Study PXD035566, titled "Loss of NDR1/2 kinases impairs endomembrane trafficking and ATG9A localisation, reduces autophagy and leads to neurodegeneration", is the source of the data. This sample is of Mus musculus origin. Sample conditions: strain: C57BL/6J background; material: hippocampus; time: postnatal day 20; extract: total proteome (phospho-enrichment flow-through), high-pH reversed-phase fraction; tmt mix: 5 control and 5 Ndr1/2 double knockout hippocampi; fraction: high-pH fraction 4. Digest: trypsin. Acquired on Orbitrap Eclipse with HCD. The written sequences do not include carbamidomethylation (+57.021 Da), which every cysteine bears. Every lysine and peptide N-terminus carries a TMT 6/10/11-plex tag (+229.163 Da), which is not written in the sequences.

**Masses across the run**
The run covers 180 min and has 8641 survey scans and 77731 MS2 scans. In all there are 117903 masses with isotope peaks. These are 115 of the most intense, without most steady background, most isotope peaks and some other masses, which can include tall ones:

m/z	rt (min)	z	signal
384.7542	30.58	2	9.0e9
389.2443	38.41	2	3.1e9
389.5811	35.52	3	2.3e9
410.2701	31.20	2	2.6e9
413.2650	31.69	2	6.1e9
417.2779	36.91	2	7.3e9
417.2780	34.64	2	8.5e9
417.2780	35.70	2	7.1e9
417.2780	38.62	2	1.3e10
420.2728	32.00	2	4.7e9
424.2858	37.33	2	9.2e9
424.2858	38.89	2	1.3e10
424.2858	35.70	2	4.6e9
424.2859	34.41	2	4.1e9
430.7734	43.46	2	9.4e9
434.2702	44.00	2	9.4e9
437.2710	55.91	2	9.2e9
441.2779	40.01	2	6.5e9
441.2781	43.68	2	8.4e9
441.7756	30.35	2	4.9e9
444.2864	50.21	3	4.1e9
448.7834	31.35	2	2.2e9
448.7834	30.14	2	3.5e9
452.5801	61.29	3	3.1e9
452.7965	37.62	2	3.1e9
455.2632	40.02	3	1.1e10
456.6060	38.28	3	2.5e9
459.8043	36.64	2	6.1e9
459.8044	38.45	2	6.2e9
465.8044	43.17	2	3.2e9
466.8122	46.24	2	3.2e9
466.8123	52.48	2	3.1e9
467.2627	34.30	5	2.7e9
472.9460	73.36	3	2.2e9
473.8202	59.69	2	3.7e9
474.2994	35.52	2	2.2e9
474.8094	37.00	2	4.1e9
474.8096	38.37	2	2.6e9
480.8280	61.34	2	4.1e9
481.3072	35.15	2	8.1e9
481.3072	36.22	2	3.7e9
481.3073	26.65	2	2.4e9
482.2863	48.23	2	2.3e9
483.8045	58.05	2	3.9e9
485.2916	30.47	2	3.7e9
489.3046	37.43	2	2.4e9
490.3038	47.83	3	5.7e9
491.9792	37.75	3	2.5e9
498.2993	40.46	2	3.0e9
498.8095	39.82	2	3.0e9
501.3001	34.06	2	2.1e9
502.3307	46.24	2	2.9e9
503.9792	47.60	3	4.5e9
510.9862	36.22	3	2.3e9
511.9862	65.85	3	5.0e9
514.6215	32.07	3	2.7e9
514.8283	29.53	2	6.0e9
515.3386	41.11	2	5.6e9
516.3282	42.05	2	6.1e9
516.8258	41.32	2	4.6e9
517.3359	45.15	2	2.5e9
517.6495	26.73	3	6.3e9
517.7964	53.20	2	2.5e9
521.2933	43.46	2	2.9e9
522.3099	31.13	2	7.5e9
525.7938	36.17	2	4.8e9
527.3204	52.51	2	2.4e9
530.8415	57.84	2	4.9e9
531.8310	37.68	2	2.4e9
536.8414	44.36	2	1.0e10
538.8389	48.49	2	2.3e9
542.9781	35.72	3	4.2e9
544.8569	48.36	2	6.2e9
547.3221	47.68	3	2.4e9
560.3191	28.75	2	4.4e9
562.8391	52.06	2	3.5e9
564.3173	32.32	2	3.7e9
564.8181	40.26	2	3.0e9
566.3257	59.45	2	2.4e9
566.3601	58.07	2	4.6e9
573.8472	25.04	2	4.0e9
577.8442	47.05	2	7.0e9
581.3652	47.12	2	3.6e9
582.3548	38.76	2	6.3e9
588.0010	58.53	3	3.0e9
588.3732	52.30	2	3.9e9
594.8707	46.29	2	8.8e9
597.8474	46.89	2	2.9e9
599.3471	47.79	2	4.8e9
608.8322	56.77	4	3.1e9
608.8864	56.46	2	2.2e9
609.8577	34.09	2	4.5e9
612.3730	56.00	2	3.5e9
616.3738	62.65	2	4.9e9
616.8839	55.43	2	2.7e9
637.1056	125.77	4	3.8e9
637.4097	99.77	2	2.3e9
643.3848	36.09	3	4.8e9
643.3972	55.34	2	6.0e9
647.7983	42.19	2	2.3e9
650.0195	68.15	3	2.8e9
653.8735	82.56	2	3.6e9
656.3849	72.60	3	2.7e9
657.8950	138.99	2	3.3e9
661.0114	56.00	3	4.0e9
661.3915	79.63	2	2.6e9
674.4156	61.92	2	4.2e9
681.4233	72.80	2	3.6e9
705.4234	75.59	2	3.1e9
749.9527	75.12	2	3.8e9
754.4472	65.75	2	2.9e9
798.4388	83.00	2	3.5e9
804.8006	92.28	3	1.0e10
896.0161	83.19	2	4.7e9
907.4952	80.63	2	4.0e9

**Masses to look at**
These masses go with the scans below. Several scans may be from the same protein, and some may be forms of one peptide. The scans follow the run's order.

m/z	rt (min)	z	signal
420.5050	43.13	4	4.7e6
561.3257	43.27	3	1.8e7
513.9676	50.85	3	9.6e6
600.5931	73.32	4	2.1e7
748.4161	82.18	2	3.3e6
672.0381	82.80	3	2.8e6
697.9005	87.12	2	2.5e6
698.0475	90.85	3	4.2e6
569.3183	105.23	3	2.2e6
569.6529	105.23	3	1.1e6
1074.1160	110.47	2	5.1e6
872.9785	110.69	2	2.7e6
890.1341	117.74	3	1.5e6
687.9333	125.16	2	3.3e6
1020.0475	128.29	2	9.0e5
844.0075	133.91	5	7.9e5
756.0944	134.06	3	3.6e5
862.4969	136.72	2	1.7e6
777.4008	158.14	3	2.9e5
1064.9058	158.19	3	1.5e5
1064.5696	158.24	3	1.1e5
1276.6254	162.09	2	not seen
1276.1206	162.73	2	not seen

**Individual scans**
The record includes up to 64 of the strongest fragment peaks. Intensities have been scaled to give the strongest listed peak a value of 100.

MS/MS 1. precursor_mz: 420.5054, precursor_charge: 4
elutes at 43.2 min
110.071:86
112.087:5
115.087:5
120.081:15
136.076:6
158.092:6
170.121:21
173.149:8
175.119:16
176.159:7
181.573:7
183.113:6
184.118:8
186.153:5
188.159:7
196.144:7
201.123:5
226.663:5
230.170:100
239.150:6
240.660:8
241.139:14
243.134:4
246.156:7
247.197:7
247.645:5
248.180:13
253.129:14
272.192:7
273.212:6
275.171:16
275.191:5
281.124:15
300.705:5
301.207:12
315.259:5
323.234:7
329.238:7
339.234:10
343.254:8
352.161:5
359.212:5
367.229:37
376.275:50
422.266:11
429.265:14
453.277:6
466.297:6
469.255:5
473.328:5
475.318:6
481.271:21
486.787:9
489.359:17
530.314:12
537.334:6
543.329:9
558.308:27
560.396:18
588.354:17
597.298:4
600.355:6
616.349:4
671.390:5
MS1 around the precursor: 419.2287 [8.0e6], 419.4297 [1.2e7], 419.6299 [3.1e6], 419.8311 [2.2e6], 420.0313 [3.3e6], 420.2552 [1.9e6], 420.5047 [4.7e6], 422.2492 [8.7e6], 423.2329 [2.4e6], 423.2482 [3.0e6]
Peptide: HNLIEVRPDK (99%)
Source protein: Sulfide:quinone oxidoreductase, mitochondrial (Sqor, Q9R112)
Ions assigned:
376.275: y1
246.156: y2++
588.354: y3
422.266: y5++
486.787: y6++
543.329: y7++
367.229: b1
184.118: b1++
481.271: b2
241.139: b2++
339.234: a1
453.277: a2
110.071: imm. H
112.087: imm. R-NH3
230.170: intact tag

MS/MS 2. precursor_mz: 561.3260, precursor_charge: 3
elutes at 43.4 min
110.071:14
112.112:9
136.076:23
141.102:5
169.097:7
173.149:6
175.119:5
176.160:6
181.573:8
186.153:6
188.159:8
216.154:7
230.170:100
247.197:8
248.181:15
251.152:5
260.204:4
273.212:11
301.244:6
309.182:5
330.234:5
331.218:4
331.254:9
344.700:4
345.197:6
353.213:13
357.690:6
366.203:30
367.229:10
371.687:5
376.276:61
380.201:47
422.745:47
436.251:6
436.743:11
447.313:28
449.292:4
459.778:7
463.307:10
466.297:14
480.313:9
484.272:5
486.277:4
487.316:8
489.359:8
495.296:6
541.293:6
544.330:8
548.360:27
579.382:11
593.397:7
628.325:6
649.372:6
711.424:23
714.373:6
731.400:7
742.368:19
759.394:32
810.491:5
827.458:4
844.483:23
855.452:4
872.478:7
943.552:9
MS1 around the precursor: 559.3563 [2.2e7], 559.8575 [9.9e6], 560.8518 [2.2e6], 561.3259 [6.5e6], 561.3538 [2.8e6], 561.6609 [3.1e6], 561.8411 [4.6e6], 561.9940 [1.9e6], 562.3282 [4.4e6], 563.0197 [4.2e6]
Peptide: RDGSNIVYTAK (99%)
Source protein: DnaJ homolog subfamily B member 4 (Dnajb4, Q9D832)
Ions assigned:
376.276: y1
447.313: y2
548.360: y3
711.424: y4
810.491: y5
251.152: b2++
759.394: b5
380.201: b5++
872.478: b6
436.743: b6++
486.277: b7++
484.272: b2-NH3
541.293: b3-NH3
628.325: b4-NH3
742.368: b5-NH3
371.687: b5-NH3++
855.452: b6-NH3
731.400: a5
844.483: a6
136.076: imm. Y
230.170: intact tag

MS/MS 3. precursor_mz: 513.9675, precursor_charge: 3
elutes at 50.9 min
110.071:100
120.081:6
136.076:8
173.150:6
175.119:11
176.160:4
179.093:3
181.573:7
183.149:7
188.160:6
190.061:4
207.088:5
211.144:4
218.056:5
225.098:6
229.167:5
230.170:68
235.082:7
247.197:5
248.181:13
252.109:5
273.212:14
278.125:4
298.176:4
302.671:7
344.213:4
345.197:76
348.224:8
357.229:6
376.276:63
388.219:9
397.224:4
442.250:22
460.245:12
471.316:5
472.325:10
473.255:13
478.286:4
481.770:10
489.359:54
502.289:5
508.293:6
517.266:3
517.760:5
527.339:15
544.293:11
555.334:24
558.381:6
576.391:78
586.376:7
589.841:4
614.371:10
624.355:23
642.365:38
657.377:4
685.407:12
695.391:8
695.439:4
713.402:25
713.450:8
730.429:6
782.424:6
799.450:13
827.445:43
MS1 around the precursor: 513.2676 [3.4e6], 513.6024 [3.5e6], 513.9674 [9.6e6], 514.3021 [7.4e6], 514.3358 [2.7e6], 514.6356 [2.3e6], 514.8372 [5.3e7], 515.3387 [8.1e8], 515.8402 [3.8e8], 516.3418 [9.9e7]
Peptide: DPLSANHSLK (99%)
Source protein: Serine/threonine-protein kinase PAK 2 (Pak2, Q8CIN4)
Ions assigned:
376.276: y1
489.359: y2
576.391: y3
713.450: y4
357.229: y4++
345.197: b1
442.250: b2
555.334: b3
642.365: b4
713.402: b5
827.445: b6
558.381: y3-H2O
695.439: y4-H2O
348.224: y4-H2O++
589.841: y9-NH3++
624.355: b4-H2O
695.391: b5-H2O
517.266: b8-H2O++
517.760: b8-NH3++
527.339: a3
614.371: a4
685.407: a5
799.450: a6
508.293: p-NH3+++
183.149: internal PL-CO
207.088: internal HS-H2O
211.144: internal PL
225.098: internal HS
252.109: internal NH
298.176: internal PLS
110.071: imm. H
230.170: intact tag

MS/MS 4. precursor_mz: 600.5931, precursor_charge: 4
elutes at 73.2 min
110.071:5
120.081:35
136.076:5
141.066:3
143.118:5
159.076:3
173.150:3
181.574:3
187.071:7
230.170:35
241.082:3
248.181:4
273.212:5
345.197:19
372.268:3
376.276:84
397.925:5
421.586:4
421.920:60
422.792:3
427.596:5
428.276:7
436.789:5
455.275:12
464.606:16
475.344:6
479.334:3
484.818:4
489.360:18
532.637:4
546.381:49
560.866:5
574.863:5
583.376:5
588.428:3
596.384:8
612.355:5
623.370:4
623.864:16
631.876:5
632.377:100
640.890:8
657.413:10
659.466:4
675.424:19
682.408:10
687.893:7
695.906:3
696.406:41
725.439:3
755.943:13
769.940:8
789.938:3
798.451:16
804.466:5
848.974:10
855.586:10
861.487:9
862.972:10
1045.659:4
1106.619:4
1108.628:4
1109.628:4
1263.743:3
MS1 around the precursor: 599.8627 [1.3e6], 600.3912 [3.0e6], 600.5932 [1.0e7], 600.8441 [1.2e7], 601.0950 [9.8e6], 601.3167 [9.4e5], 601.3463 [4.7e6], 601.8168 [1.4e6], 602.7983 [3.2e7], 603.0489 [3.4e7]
Peptide: KREIYDQFGEEGLK (99%)
Source protein: DnaJ homolog subfamily B member 4 (Dnajb4, Q9D832)
Ions assigned:
376.276: y1
489.360: y2
546.381: y3
675.424: y4
804.466: y5
861.487: y6
372.268: b2++
436.789: b3++
574.863: b5++
1263.743: b6
632.377: b6++
421.920: b6+++
696.406: b7++
464.606: b7+++
769.940: b8++
798.451: b9++
532.637: b9+++
862.972: b10++
657.413: y4-H2O
428.276: b3-NH3++
484.818: b4-NH3++
623.370: b6-H2O++
623.864: b6-NH3++
687.893: b7-NH3++
789.938: b9-NH3++
159.076: internal GE-CO
187.071: internal GE
120.081: imm. F
136.076: imm. Y
230.170: intact tag
Probable co-eluting peptide: DPVAIVK, charge 2, m/z 600.39; its peaks: y2 475.344, y3 588.428, b4 612.355, y4 659.466, b5 725.439, y6 855.586

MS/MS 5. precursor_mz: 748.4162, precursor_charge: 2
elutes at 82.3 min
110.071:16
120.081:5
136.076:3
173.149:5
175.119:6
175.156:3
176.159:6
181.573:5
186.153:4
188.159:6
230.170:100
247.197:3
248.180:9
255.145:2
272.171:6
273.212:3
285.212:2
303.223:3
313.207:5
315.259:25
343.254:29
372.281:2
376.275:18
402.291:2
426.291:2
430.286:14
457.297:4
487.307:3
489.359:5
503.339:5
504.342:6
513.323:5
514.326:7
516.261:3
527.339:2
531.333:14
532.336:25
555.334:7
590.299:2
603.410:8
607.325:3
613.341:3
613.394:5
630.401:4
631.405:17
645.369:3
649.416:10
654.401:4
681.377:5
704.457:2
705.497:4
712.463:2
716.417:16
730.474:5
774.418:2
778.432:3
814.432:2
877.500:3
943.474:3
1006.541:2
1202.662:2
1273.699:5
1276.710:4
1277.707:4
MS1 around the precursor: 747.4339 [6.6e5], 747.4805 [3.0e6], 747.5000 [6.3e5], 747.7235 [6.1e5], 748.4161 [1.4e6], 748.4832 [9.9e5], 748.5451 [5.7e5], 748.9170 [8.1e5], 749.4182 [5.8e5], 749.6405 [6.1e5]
Peptide: M[Oxidation]LEVCELK (90%)
Source protein: Phosphatidylinositol-3-phosphate phosphatase MTMR7 (Mtmr7, Q9Z2C9)
Ions assigned:
376.275: y1
489.359: y2
778.432: y4
877.500: y5
1006.541: y6
426.291: b2-CH4SO
555.334: b3-CH4SO
654.401: b4-CH4SO
814.432: b5-CH4SO
943.474: b6-CH4SO
716.417: p-CH4SO++
230.170: intact tag

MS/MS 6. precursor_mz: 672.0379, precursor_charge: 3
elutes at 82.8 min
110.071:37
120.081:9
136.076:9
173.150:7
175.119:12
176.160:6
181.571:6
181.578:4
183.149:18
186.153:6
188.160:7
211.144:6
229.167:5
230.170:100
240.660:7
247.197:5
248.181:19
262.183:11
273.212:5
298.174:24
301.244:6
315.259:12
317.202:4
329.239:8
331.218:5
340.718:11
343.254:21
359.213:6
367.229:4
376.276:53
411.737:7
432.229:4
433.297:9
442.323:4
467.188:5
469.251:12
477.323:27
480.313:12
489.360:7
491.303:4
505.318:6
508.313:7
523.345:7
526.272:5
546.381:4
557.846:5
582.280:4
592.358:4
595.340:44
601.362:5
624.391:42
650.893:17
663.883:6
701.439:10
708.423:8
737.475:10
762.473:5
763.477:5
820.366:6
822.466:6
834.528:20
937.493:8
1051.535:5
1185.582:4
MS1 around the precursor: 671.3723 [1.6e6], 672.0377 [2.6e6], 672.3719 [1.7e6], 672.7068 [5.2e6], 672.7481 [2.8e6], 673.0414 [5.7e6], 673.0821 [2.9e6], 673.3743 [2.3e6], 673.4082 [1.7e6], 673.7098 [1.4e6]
Peptide: IHDINDNEPIFTK (99%)
Source protein: Cadherin-6 (Cdh6, P97326)
Ions assigned:
376.276: y1
477.323: y2
624.391: y3
737.475: y4
834.528: y5
343.254: b1
480.313: b2
240.660: b2++
595.340: b3
298.174: b3++
708.423: b4
822.466: b5
411.737: b5++
937.493: b6
469.251: b6++
1051.535: b7
526.272: b7++
582.280: b8-NH3++
315.259: a1
183.149: internal PI-CO
211.144: internal PI
110.071: imm. H
120.081: imm. F
230.170: intact tag

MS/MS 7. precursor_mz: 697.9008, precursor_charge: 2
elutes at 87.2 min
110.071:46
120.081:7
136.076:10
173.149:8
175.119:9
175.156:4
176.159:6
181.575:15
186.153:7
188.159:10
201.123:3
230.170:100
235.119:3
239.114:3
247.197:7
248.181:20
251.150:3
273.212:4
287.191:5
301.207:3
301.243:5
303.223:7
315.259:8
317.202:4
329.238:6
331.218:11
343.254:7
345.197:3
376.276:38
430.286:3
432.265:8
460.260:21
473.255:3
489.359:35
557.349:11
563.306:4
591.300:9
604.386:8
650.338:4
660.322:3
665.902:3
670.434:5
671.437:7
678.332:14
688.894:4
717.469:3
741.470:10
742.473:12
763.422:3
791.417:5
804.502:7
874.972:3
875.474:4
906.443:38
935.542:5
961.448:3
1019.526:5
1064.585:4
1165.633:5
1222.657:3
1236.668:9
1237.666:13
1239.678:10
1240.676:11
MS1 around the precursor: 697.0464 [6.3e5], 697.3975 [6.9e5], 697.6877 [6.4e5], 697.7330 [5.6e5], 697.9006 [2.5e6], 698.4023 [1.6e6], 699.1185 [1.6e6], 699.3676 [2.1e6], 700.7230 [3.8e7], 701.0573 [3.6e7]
Peptide: TEMSLDLK (99%)
Source protein: Transport and Golgi organization protein 1 homolog (Mia3, Q8BI84)
Ions assigned:
376.276: y1
489.359: y2
604.386: y3
717.469: y4
804.502: y5
935.542: y6
1064.585: y7
331.218: b1
460.260: b2
591.300: b3
678.332: b4
791.417: b5
906.443: b6
1019.526: b7
660.322: b4-H2O
303.223: a1
432.265: a2
563.306: a3
650.338: a4
763.422: a5
688.894: p-H2O++
230.170: intact tag

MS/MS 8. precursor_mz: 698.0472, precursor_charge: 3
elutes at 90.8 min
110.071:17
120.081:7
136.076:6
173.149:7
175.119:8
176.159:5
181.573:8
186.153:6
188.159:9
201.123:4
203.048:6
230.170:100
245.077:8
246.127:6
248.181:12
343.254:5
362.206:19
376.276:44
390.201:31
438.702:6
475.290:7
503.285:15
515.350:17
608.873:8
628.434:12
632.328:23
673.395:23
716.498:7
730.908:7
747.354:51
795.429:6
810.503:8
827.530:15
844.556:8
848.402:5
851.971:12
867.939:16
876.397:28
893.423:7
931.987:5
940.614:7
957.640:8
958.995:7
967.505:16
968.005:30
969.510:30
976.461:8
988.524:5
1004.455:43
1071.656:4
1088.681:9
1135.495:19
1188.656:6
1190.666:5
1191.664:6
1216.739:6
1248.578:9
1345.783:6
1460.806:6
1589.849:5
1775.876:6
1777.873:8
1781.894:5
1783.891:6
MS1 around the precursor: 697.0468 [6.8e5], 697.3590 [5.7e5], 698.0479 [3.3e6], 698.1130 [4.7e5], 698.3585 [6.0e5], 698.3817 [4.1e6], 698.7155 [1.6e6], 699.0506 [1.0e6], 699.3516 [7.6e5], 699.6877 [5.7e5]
Peptide: CLEDEQMLQAIRK (99%)
Source protein: Phosphatidylinositol-3-phosphate phosphatase MTMR7 (Mtmr7, Q9Z2C9)
Ions assigned:
376.276: y1
716.498: y4
844.556: y5
957.640: y6
1088.681: y7
1216.739: y8
608.873: y8++
1345.783: y9
673.395: y9++
1460.806: y10
730.908: y10++
1589.849: y11
795.429: y11++
851.971: y12++
390.201: b1
503.285: b2
632.328: b3
747.354: b4
876.397: b5
1004.455: b6
1135.495: b7
1248.578: b8
515.350: y2-NH3
628.434: y3-NH3
827.530: y5-NH3
940.614: y6-NH3
1071.656: y7-NH3
362.206: a1
475.290: a2
848.402: a5
976.461: a6
245.077: internal ED
230.170: intact tag

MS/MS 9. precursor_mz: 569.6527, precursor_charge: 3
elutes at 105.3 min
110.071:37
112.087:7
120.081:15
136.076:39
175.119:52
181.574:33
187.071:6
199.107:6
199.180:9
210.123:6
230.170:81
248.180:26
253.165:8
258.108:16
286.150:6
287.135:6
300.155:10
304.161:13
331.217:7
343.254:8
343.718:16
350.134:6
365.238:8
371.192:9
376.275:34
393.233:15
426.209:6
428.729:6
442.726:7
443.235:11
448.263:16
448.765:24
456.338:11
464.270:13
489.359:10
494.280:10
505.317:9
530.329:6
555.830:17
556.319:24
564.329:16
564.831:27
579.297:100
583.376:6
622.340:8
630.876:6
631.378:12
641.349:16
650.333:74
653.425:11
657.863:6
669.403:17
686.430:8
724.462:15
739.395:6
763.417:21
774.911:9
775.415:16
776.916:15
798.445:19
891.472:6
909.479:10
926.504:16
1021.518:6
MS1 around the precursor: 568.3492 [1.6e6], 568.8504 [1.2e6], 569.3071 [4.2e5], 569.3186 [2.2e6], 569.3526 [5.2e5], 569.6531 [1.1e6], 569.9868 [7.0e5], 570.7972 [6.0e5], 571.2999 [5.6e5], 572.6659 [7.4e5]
Peptide: YADALQEIIRER via the M+1 peak (99%)
Source protein: Sulfide:quinone oxidoreductase, mitochondrial (Sqor, Q9R112)
Ions assigned:
175.119: y1
304.161: y2
686.430: y5
343.718: y5++
564.329: y9++
393.233: b1
464.270: b2
579.297: b3
650.333: b4
763.417: b5
891.472: b6
286.150: y2-H2O
287.135: y2-NH3
443.235: y3-NH3
556.319: y4-NH3
669.403: y5-NH3
798.445: y6-NH3
926.504: y7-NH3
365.238: a1
622.340: a4
187.071: internal AD
258.108: internal QE
300.155: internal DAL
371.192: internal LQE
112.087: imm. R-NH3
136.076: imm. Y
230.170: intact tag
564.831: y9++ isotope

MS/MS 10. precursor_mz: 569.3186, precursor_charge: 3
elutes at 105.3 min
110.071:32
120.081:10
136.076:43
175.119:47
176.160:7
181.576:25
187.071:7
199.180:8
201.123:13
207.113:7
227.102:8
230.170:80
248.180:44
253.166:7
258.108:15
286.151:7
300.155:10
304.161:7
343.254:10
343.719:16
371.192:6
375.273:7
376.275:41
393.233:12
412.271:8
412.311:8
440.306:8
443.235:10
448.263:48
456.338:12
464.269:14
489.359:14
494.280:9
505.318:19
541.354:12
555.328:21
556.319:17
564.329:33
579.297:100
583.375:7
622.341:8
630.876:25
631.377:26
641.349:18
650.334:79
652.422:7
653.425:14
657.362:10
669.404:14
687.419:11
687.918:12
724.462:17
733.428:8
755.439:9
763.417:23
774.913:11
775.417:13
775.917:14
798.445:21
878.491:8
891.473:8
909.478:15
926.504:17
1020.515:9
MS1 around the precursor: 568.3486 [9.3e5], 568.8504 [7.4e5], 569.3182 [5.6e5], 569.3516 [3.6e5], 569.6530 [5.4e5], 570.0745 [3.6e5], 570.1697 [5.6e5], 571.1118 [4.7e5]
Peptide: YADALQEIIRER (99%)
Source protein: Sulfide:quinone oxidoreductase, mitochondrial (Sqor, Q9R112)
Ions assigned:
175.119: y1
304.161: y2
343.719: y5++
564.329: y9++
657.362: y11++
393.233: b1
464.269: b2
579.297: b3
650.334: b4
763.417: b5
891.473: b6
1020.515: b7
286.151: y2-H2O
443.235: y3-NH3
556.319: y4-NH3
669.404: y5-NH3
798.445: y6-NH3
926.504: y7-NH3
622.341: a4
187.071: internal AD
258.108: internal QE
300.155: internal DAL
371.192: internal LQE
136.076: imm. Y
230.170: intact tag

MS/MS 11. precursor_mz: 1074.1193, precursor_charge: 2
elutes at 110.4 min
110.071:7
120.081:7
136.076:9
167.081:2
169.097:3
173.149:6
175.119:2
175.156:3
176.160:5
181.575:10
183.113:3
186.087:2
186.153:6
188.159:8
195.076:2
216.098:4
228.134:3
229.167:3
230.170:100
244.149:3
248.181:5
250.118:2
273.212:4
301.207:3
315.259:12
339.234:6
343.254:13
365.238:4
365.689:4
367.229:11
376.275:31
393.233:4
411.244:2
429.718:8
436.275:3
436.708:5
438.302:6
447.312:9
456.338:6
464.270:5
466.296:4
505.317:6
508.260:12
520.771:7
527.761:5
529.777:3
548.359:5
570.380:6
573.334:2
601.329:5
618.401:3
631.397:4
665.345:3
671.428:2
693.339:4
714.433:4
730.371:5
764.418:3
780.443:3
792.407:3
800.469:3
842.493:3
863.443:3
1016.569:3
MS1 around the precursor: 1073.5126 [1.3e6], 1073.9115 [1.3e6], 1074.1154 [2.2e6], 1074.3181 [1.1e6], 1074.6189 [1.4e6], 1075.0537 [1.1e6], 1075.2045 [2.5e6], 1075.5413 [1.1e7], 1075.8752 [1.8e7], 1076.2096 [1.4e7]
Peptide: ILNTENTQVSSIIEK (99%)
Source protein: Glutamate receptor ionotropic, kainate 2 (Grik2, P39087)
Ions assigned:
376.275: y1
505.317: y2
618.401: y3
343.254: b1
456.338: b2
570.380: b3
671.428: b4
800.469: b5
315.259: a1
230.170: intact tag

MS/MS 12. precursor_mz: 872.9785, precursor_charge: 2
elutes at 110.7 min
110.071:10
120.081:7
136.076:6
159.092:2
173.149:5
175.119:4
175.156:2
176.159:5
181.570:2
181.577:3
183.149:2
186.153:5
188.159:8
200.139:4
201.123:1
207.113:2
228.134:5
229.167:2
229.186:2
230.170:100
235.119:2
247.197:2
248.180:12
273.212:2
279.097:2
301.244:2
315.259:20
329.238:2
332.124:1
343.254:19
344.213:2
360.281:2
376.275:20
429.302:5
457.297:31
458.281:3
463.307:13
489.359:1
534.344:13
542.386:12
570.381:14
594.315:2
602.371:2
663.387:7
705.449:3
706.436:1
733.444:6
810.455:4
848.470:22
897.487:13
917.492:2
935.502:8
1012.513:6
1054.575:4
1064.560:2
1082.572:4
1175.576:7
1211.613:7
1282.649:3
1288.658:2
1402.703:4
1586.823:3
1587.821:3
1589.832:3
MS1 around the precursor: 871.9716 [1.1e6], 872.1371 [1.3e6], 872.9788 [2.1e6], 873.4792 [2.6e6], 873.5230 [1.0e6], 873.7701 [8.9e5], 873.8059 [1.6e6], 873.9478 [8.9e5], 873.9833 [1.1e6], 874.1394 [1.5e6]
Peptide: INLYDSFEASK (99%)
Source protein: Glutamate receptor ionotropic, kainate 2 (Grik2, P39087)
Ions assigned:
376.275: y1
463.307: y2
534.344: y3
663.387: y4
810.455: y5
897.487: y6
1012.513: y7
1175.576: y8
1288.658: y9
1402.703: y10
343.254: b1
457.297: b2
570.381: b3
733.444: b4
848.470: b5
935.502: b6
1082.572: b7
1211.613: b8
1282.649: b9
917.492: b6-H2O
1064.560: b7-H2O
315.259: a1
429.302: a2
542.386: a3
705.449: a4
1054.575: a7
200.139: internal NL-CO
228.134: internal NL
279.097: internal YD
120.081: imm. F
136.076: imm. Y
230.170: intact tag

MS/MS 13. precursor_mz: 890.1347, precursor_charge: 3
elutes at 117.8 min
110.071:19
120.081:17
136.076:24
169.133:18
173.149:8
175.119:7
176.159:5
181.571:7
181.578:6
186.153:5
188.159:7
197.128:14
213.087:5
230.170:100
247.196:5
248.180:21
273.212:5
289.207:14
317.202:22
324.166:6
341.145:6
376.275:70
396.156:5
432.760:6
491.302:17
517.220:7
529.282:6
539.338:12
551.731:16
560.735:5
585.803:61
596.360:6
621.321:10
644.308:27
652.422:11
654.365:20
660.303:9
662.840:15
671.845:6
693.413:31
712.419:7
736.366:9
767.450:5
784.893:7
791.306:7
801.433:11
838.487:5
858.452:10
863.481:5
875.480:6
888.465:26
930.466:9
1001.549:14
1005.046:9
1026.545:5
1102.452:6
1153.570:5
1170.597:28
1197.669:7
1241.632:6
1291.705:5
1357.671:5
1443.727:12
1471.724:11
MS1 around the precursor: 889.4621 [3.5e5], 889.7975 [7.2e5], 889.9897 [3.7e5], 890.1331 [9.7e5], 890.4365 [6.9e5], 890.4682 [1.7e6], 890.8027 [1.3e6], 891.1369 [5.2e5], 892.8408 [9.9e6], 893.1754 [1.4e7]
Peptide: RLETYYN[Deamidated]ATEPVISFYDK (90%)
Source protein: Adenylate kinase isoenzyme 1 (Ak1, Q9R0Y5)
Ions assigned:
376.275: y1
491.302: y2
654.365: y3
801.433: y4
888.465: y5
1001.549: y6
1197.669: y8
1170.597: b7
585.803: b7++
1241.632: b8
621.321: b8++
671.845: b9++
1471.724: b10
736.366: b10++
784.893: b11++
712.419: b4-NH3
875.480: b5-NH3
1153.570: b7-NH3
662.840: b9-H2O++
1443.727: a10
169.133: internal PV-CO
197.128: internal PV
120.081: imm. F
136.076: imm. Y
230.170: intact tag

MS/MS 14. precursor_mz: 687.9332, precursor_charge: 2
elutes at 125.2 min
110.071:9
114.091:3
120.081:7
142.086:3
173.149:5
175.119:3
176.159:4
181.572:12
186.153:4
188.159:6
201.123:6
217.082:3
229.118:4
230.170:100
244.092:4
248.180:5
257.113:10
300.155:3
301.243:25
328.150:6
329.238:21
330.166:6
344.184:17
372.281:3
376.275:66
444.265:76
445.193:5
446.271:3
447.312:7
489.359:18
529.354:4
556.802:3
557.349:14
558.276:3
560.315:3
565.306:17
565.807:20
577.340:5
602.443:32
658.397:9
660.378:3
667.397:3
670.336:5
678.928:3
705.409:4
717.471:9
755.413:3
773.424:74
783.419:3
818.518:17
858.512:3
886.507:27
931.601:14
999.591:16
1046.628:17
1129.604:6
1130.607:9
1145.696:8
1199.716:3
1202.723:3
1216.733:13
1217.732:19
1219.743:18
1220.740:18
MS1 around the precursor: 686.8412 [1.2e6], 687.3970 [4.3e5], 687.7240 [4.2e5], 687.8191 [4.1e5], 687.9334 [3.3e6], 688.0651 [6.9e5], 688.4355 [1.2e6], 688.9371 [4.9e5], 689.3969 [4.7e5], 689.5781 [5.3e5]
Peptide: VDITDLIK (99%)
Source protein: TBC1 domain family member 8B (Tbc1d8b, A3KGB4)
Ions assigned:
376.275: y1
489.359: y2
602.443: y3
717.471: y4
818.518: y5
931.601: y6
1046.628: y7
329.238: b1
444.265: b2
557.349: b3
658.397: b4
773.424: b5
886.507: b6
999.591: b7
755.413: b5-H2O
301.243: a1
529.354: a3
858.512: a6
678.928: p-H2O++
201.123: internal DI-CO
217.082: internal TD
229.118: internal DI
330.166: internal DIT
445.193: internal DITD
230.170: intact tag

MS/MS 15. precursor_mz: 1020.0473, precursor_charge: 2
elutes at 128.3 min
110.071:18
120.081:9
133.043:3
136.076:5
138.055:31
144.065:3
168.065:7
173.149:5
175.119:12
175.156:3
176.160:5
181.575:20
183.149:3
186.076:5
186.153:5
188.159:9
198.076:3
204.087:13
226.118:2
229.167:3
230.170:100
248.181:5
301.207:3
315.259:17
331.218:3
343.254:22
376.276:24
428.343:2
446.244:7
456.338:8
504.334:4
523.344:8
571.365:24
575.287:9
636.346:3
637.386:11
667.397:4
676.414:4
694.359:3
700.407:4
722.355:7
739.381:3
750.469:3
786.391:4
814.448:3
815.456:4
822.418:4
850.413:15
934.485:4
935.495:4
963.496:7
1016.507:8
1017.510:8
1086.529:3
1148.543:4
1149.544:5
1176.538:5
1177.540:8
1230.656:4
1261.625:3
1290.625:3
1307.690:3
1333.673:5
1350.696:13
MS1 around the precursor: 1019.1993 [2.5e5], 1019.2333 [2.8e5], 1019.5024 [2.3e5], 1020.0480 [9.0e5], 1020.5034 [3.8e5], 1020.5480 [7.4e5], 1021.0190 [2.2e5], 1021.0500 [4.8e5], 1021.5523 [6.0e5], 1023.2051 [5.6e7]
Peptide: LLDENSDCLINFK (99%)
Source protein: TBC1 domain family member 8B (Tbc1d8b, A3KGB4)
Ions assigned:
376.276: y1
523.344: y2
637.386: y3
750.469: y4
343.254: b1
456.338: b2
571.365: b3
700.407: b4
814.448: b5
1016.507: b7
1176.538: b8
315.259: a1
428.343: a2
1148.543: a8
120.081: imm. F
133.043: imm. C(cam)
230.170: intact tag
815.456: b5 isotope
1017.510: b7 isotope
1149.544: a8 isotope

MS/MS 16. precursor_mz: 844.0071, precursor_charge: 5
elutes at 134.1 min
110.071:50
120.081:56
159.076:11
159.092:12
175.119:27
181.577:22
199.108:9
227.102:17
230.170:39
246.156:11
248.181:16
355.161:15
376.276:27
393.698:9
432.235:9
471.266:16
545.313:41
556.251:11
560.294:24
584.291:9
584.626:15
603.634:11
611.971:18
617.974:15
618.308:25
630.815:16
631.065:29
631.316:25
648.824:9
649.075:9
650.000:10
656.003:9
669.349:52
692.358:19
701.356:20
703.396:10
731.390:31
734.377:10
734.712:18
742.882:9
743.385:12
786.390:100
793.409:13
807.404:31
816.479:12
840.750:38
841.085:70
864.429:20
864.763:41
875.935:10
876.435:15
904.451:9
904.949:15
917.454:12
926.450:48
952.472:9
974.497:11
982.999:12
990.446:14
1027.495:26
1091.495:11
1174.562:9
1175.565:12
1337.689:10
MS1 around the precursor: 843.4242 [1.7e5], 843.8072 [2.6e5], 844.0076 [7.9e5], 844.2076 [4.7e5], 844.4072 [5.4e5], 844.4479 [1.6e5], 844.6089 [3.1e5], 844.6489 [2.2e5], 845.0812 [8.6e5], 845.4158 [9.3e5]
Peptide: ERPEISPPSDFEHTIHVGFDAVTGEFTGM[Oxidation]PEQWAR via the M+1 peak (98%)
Source protein: Serine/threonine-protein kinase PAK 2 (Pak2, Q8CIN4)
Ions assigned:
175.119: y1
246.156: y2
432.235: y3
560.294: y4
786.390: y6
393.698: y6++
990.446: y8
1091.495: y9
471.266: b6++
1337.689: b10
669.349: b10++
742.882: b11++
807.404: b12++
875.935: b13++
584.291: b13+++
926.450: b14++
617.974: b14+++
982.999: b15++
701.356: b16+++
734.377: b17+++
840.750: b20+++
864.429: b21+++
1027.495: y9-CH4SO
1174.562: y10-CH4SO
917.454: b14-H2O++
159.076: internal TG
199.108: internal PE-CO
227.102: internal PE
355.161: internal PEQ
110.071: imm. H
120.081: imm. F
159.092: imm. W
230.170: intact tag
584.626: b13+++ isotope
618.308: b14+++ isotope
734.712: b17+++ isotope
743.385: b11++ isotope
841.085: b20+++ isotope
864.763: b21+++ isotope
876.435: b13++ isotope
1175.565: y10-CH4SO isotope

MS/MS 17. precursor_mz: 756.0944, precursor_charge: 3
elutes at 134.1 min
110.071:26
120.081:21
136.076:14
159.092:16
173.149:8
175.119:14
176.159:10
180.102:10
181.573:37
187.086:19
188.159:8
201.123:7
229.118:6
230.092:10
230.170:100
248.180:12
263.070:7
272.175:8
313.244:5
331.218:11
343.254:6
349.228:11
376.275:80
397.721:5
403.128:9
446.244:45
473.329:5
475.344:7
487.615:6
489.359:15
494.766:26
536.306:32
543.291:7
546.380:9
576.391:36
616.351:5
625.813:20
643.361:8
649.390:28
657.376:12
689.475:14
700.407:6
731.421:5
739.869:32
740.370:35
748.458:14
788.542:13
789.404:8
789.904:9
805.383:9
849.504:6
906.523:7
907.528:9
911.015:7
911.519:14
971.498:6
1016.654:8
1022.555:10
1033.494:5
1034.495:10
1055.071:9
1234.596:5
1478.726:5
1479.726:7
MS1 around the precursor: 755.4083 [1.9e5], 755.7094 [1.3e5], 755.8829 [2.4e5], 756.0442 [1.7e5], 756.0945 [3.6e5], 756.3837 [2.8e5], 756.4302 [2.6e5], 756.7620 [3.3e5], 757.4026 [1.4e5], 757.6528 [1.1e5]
Peptide: TN[Deamidated]GLRTDFDLDVISLK (99%)
Source protein: Glutamate receptor ionotropic, kainate 2 (Grik2, P39087)
Ions assigned:
376.275: y1
489.359: y2
576.391: y3
689.475: y4
788.542: y5
1016.654: y7
911.015: y14++
331.218: b1
446.244: b2
616.351: b4
494.766: b7++
625.813: b9++
1478.726: b11
739.869: b11++
789.404: b12++
971.498: b7-NH3
120.081: imm. F
230.170: intact tag
740.370: b11++ isotope
789.904: b12++ isotope
911.519: y14++ isotope
1479.726: b11 isotope

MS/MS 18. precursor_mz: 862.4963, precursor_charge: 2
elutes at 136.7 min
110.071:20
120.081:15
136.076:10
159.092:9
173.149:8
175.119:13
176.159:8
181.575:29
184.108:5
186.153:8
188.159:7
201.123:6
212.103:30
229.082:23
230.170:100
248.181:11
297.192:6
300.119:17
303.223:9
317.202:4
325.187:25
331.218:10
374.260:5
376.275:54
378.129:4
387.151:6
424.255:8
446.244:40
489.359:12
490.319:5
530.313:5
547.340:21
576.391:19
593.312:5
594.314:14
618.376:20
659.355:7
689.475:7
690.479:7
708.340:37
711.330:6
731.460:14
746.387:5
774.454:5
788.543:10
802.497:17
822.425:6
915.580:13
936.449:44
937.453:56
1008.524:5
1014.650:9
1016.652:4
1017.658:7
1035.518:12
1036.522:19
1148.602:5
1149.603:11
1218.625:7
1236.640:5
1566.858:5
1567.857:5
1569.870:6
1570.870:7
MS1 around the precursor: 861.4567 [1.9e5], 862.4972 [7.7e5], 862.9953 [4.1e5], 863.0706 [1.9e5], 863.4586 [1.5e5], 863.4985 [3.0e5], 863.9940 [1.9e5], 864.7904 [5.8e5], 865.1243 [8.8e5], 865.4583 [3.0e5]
Against scan 17, this peptide measures about 542.28 Da lighter. Shared peaks include that scan's b1, y1, y2, y3, y4, y5 and y7. Shifted by that mass: that scan's b11 to 936.449 (b6 here).
Peptide: TDFDLDVISLK (99%)
Source protein: Glutamate receptor ionotropic, kainate 2 (Grik2, P39087)
Ions assigned:
376.275: y1
489.359: y2
576.391: y3
689.475: y4
788.543: y5
1016.652: y7
331.218: b1
446.244: b2
593.312: b3
708.340: b4
936.449: b6
1035.518: b7
1148.602: b8
303.223: a1
378.129: internal DFD
120.081: imm. F
230.170: intact tag

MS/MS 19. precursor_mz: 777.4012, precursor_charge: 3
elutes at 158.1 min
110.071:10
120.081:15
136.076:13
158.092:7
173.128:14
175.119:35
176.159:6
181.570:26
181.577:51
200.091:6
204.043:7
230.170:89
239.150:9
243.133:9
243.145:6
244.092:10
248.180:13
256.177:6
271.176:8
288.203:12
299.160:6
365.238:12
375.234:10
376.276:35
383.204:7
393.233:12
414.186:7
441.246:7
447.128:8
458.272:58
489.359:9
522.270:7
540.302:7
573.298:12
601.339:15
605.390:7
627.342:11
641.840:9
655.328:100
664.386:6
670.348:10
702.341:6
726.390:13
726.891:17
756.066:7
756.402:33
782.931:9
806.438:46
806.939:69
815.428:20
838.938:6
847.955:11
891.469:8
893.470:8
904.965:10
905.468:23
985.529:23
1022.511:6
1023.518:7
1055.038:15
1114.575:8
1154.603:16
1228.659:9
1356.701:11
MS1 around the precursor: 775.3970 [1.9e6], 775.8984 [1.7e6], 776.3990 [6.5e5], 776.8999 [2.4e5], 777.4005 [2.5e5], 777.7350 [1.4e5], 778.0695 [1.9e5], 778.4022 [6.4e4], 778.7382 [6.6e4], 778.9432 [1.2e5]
Peptide: YFDVRELEGLLEDM[Oxidation]SIR (99%)
Source protein: Transport and Golgi organization protein 1 homolog (Mia3, Q8BI84)
Ions assigned:
175.119: y1
288.203: y2
375.234: y3
522.270: y4
393.233: b1
540.302: b2
655.328: b3
726.390: b10++
782.931: b11++
904.965: b13++
158.092: y1-NH3
271.176: y2-NH3
458.272: y4-CH4SO
573.298: y5-CH4SO
815.428: y7-CH4SO
985.529: y9-CH4SO
1114.575: y10-CH4SO
1356.701: y12-CH4SO
702.341: y12-NH3++
893.470: b5-NH3
1022.511: b6-NH3
838.938: b12-NH3++
365.238: a1
756.066: p-CH4SO+++
120.081: imm. F
136.076: imm. Y
230.170: intact tag
726.891: b10++ isotope
1023.518: b6-NH3 isotope

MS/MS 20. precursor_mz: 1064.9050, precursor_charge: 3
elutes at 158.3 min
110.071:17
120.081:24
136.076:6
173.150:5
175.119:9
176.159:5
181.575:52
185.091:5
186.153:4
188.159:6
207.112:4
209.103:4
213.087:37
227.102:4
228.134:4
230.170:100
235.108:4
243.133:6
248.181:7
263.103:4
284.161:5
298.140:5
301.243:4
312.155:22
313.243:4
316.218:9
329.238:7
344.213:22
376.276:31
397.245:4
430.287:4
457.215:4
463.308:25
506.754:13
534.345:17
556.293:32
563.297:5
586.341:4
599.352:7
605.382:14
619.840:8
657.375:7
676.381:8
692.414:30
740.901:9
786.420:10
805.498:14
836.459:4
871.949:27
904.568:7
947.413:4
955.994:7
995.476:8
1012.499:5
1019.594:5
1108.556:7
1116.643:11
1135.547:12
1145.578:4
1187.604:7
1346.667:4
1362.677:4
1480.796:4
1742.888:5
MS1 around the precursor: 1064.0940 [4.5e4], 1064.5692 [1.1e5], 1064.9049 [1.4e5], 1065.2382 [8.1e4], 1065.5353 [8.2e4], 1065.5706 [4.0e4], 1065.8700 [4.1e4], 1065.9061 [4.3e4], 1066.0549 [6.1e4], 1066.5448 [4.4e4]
Peptide: NPDQRGDLLIEFDVSFPDVISAASK via the M+1 peak (99%)
Source protein: DnaJ homolog subfamily B member 4 (Dnajb4, Q9D832)
Ions assigned:
376.276: y1
463.308: y2
534.345: y3
605.382: y4
692.414: y5
805.498: y6
904.568: y7
1019.594: y8
1116.643: y9
344.213: b1
556.293: b3
1012.499: b7
506.754: b7++
563.297: b8++
619.840: b9++
676.381: b10++
1480.796: b11
740.901: b11++
1742.888: b13
871.949: b13++
995.476: b7-NH3
1108.556: b8-NH3
955.994: b15-H2O++
316.218: a1
185.091: internal PD-CO
207.112: internal SF-CO
213.087: internal PD
235.108: internal SF
243.133: internal IE
263.103: internal FD
312.155: internal PDV
457.215: internal DQRG
120.081: imm. F
230.170: intact tag

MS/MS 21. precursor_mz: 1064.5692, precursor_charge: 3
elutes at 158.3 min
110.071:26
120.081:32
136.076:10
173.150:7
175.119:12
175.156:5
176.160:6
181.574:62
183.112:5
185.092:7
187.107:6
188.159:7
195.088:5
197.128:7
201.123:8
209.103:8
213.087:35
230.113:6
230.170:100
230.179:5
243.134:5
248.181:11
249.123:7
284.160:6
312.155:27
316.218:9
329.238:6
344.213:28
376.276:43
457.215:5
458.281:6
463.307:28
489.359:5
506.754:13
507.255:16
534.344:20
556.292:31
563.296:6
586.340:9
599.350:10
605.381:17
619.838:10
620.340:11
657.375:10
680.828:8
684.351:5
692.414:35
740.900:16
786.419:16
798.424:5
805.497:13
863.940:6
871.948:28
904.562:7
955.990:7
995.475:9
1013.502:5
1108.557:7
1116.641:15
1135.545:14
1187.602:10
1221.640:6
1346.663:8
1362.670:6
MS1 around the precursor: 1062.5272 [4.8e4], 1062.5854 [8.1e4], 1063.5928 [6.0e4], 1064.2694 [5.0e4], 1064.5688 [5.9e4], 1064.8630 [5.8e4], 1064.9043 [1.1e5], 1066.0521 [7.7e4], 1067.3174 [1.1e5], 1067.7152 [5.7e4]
Peptide: NPDQRGDLLIEFDVSFPDVISAASK (99%)
Source protein: DnaJ homolog subfamily B member 4 (Dnajb4, Q9D832)
Ions assigned:
376.276: y1
463.307: y2
534.344: y3
605.381: y4
692.414: y5
805.497: y6
904.562: y7
1116.641: y9
344.213: b1
556.292: b3
684.351: b4
506.754: b7++
563.296: b8++
619.838: b9++
740.900: b11++
871.948: b13++
995.475: b7-NH3
1108.557: b8-NH3
1221.640: b9-NH3
955.990: b15-H2O++
316.218: a1
183.112: internal IS-H2O
185.092: internal PD-CO
187.107: internal VS
201.123: internal IS
213.087: internal PD
230.113: internal SAA
243.134: internal IE
312.155: internal PDV
457.215: internal DQRG
120.081: imm. F
230.170: intact tag
507.255: b7++ isotope
620.340: b9++ isotope

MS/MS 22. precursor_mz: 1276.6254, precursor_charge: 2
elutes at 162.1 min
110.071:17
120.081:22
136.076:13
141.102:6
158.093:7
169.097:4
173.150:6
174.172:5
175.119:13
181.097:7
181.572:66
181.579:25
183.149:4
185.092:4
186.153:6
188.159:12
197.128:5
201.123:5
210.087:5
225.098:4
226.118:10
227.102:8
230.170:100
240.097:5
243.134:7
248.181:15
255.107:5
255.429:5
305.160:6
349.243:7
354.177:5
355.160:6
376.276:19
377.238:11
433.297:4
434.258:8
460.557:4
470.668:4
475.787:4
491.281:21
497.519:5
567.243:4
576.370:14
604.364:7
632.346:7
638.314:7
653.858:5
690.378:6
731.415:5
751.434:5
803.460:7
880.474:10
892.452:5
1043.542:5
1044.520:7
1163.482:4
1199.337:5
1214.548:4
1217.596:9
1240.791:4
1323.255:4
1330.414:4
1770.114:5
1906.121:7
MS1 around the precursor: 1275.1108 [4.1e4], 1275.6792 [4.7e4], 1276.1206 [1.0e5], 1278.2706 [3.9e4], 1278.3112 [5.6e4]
Peptide: FGGIFEYVESGPM[Oxidation]GAEELAFR via the M+1 peak (85%); else other (15%)
Source protein: Glutamate receptor ionotropic, kainate 2 (Grik2, P39087)
Ions assigned:
175.119: y1
892.452: y8
377.238: b1
434.258: b2
491.281: b3
604.364: b4
751.434: b5
880.474: b6
1043.542: b7
158.093: y1-NH3
305.160: y2-NH3
349.243: a1
576.370: a4
120.081: imm. F
136.076: imm. Y
230.170: intact tag

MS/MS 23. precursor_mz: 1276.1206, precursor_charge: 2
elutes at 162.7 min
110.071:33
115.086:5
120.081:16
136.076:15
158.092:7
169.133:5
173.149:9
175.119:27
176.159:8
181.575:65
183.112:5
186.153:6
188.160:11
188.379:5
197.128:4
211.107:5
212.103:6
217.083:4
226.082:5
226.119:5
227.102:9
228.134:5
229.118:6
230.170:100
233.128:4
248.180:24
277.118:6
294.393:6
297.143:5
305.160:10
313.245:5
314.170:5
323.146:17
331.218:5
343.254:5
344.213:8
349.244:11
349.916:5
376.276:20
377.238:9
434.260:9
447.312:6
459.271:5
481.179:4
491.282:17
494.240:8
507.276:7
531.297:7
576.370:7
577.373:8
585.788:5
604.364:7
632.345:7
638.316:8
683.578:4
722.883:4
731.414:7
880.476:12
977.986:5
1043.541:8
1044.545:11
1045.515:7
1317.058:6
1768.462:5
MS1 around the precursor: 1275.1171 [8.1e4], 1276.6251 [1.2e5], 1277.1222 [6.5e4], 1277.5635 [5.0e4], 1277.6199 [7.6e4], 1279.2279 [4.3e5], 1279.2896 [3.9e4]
Peptide: FGGIFEYVESGPM[Oxidation]GAEELAFR (90%)
Source protein: Glutamate receptor ionotropic, kainate 2 (Grik2, P39087)
Ions assigned:
175.119: y1
377.238: b1
434.260: b2
491.282: b3
604.364: b4
880.476: b6
1043.541: b7
158.092: y1-NH3
305.160: y2-NH3
349.244: a1
576.370: a4
228.134: internal GGI
314.170: internal ELA
120.081: imm. F
136.076: imm. Y
230.170: intact tag

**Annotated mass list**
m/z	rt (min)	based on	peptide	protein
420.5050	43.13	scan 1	HNLIEVRPDK	Sqor
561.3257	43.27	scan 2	RDGSNIVYTAK	Dnajb4
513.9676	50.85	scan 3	DPLSANHSLK	Pak2
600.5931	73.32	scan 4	KREIYDQFGEEGLK	Dnajb4
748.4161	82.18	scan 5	M[Oxidation]LEVCELK	Mtmr7
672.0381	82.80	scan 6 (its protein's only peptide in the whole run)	IHDINDNEPIFTK	Cdh6 (rests on one peptide)
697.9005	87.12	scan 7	TEMSLDLK	Mia3
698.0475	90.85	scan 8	CLEDEQMLQAIRK	Mtmr7
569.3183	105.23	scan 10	YADALQEIIRER	Sqor
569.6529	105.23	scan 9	YADALQEIIRER via the M+1 peak	Sqor
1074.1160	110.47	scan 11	ILNTENTQVSSIIEK	Grik2
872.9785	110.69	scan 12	INLYDSFEASK	Grik2
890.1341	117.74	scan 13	RLETYYN[Deamidated]ATEPVISFYDK	Ak1
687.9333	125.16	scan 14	VDITDLIK	Tbc1d8b
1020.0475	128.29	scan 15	LLDENSDCLINFK	Tbc1d8b
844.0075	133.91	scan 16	ERPEISPPSDFEHTIHVGFDAVTGEFTGM[Oxidation]PEQWAR via the M+1 peak	Pak2
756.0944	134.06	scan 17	TN[Deamidated]GLRTDFDLDVISLK	Grik2
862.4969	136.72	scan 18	TDFDLDVISLK	Grik2
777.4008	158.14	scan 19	YFDVRELEGLLEDM[Oxidation]SIR	Mia3
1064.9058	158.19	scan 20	NPDQRGDLLIEFDVSFPDVISAASK via the M+1 peak	Dnajb4
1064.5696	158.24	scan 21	NPDQRGDLLIEFDVSFPDVISAASK	Dnajb4
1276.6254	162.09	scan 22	FGGIFEYVESGPM[Oxidation]GAEELAFR via the M+1 peak	Grik2
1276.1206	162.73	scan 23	FGGIFEYVESGPM[Oxidation]GAEELAFR	Grik2

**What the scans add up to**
- Scans 1, 9 and 10: 2 peptides of Sulfide:quinone oxidoreductase, mitochondrial (Sqor, Q9R112). These scans cover residues 242-253 and 261-270 of its 450 residues.
- Scans 2, 4, 20 and 21: 3 peptides of DnaJ homolog subfamily B member 4 (Dnajb4, Q9D832). These scans cover residues 60-73, 245-255 and 303-327 of its 337 residues.
- Scans 3 and 16: 2 peptides of Serine/threonine-protein kinase PAK 2 (Pak2, Q8CIN4). These scans cover residues 29-38 and 70-104 of its 524 residues.
- Scans 5 and 8: 2 peptides of Phosphatidylinositol-3-phosphate phosphatase MTMR7 (Mtmr7, Q9Z2C9). These scans cover residues 216-228 and 286-293 of its 660 residues.
- Scans 7 and 19: 2 peptides of Transport and Golgi organization protein 1 homolog (Mia3, Q8BI84). These scans cover residues 271-278 and 923-939 of its 1930 residues.
- Scans 11, 12, 17, 18, 22 and 23: 5 peptides of Glutamate receptor ionotropic, kainate 2 (Grik2, P39087). These scans cover residues 38-58, 83-93, 281-295 and 380-395 of its 908 residues.
- Scans 14 and 15: 2 peptides of TBC1 domain family member 8B (Tbc1d8b, A3KGB4). These scans cover residues 739-746 and 868-880 of its 1114 residues.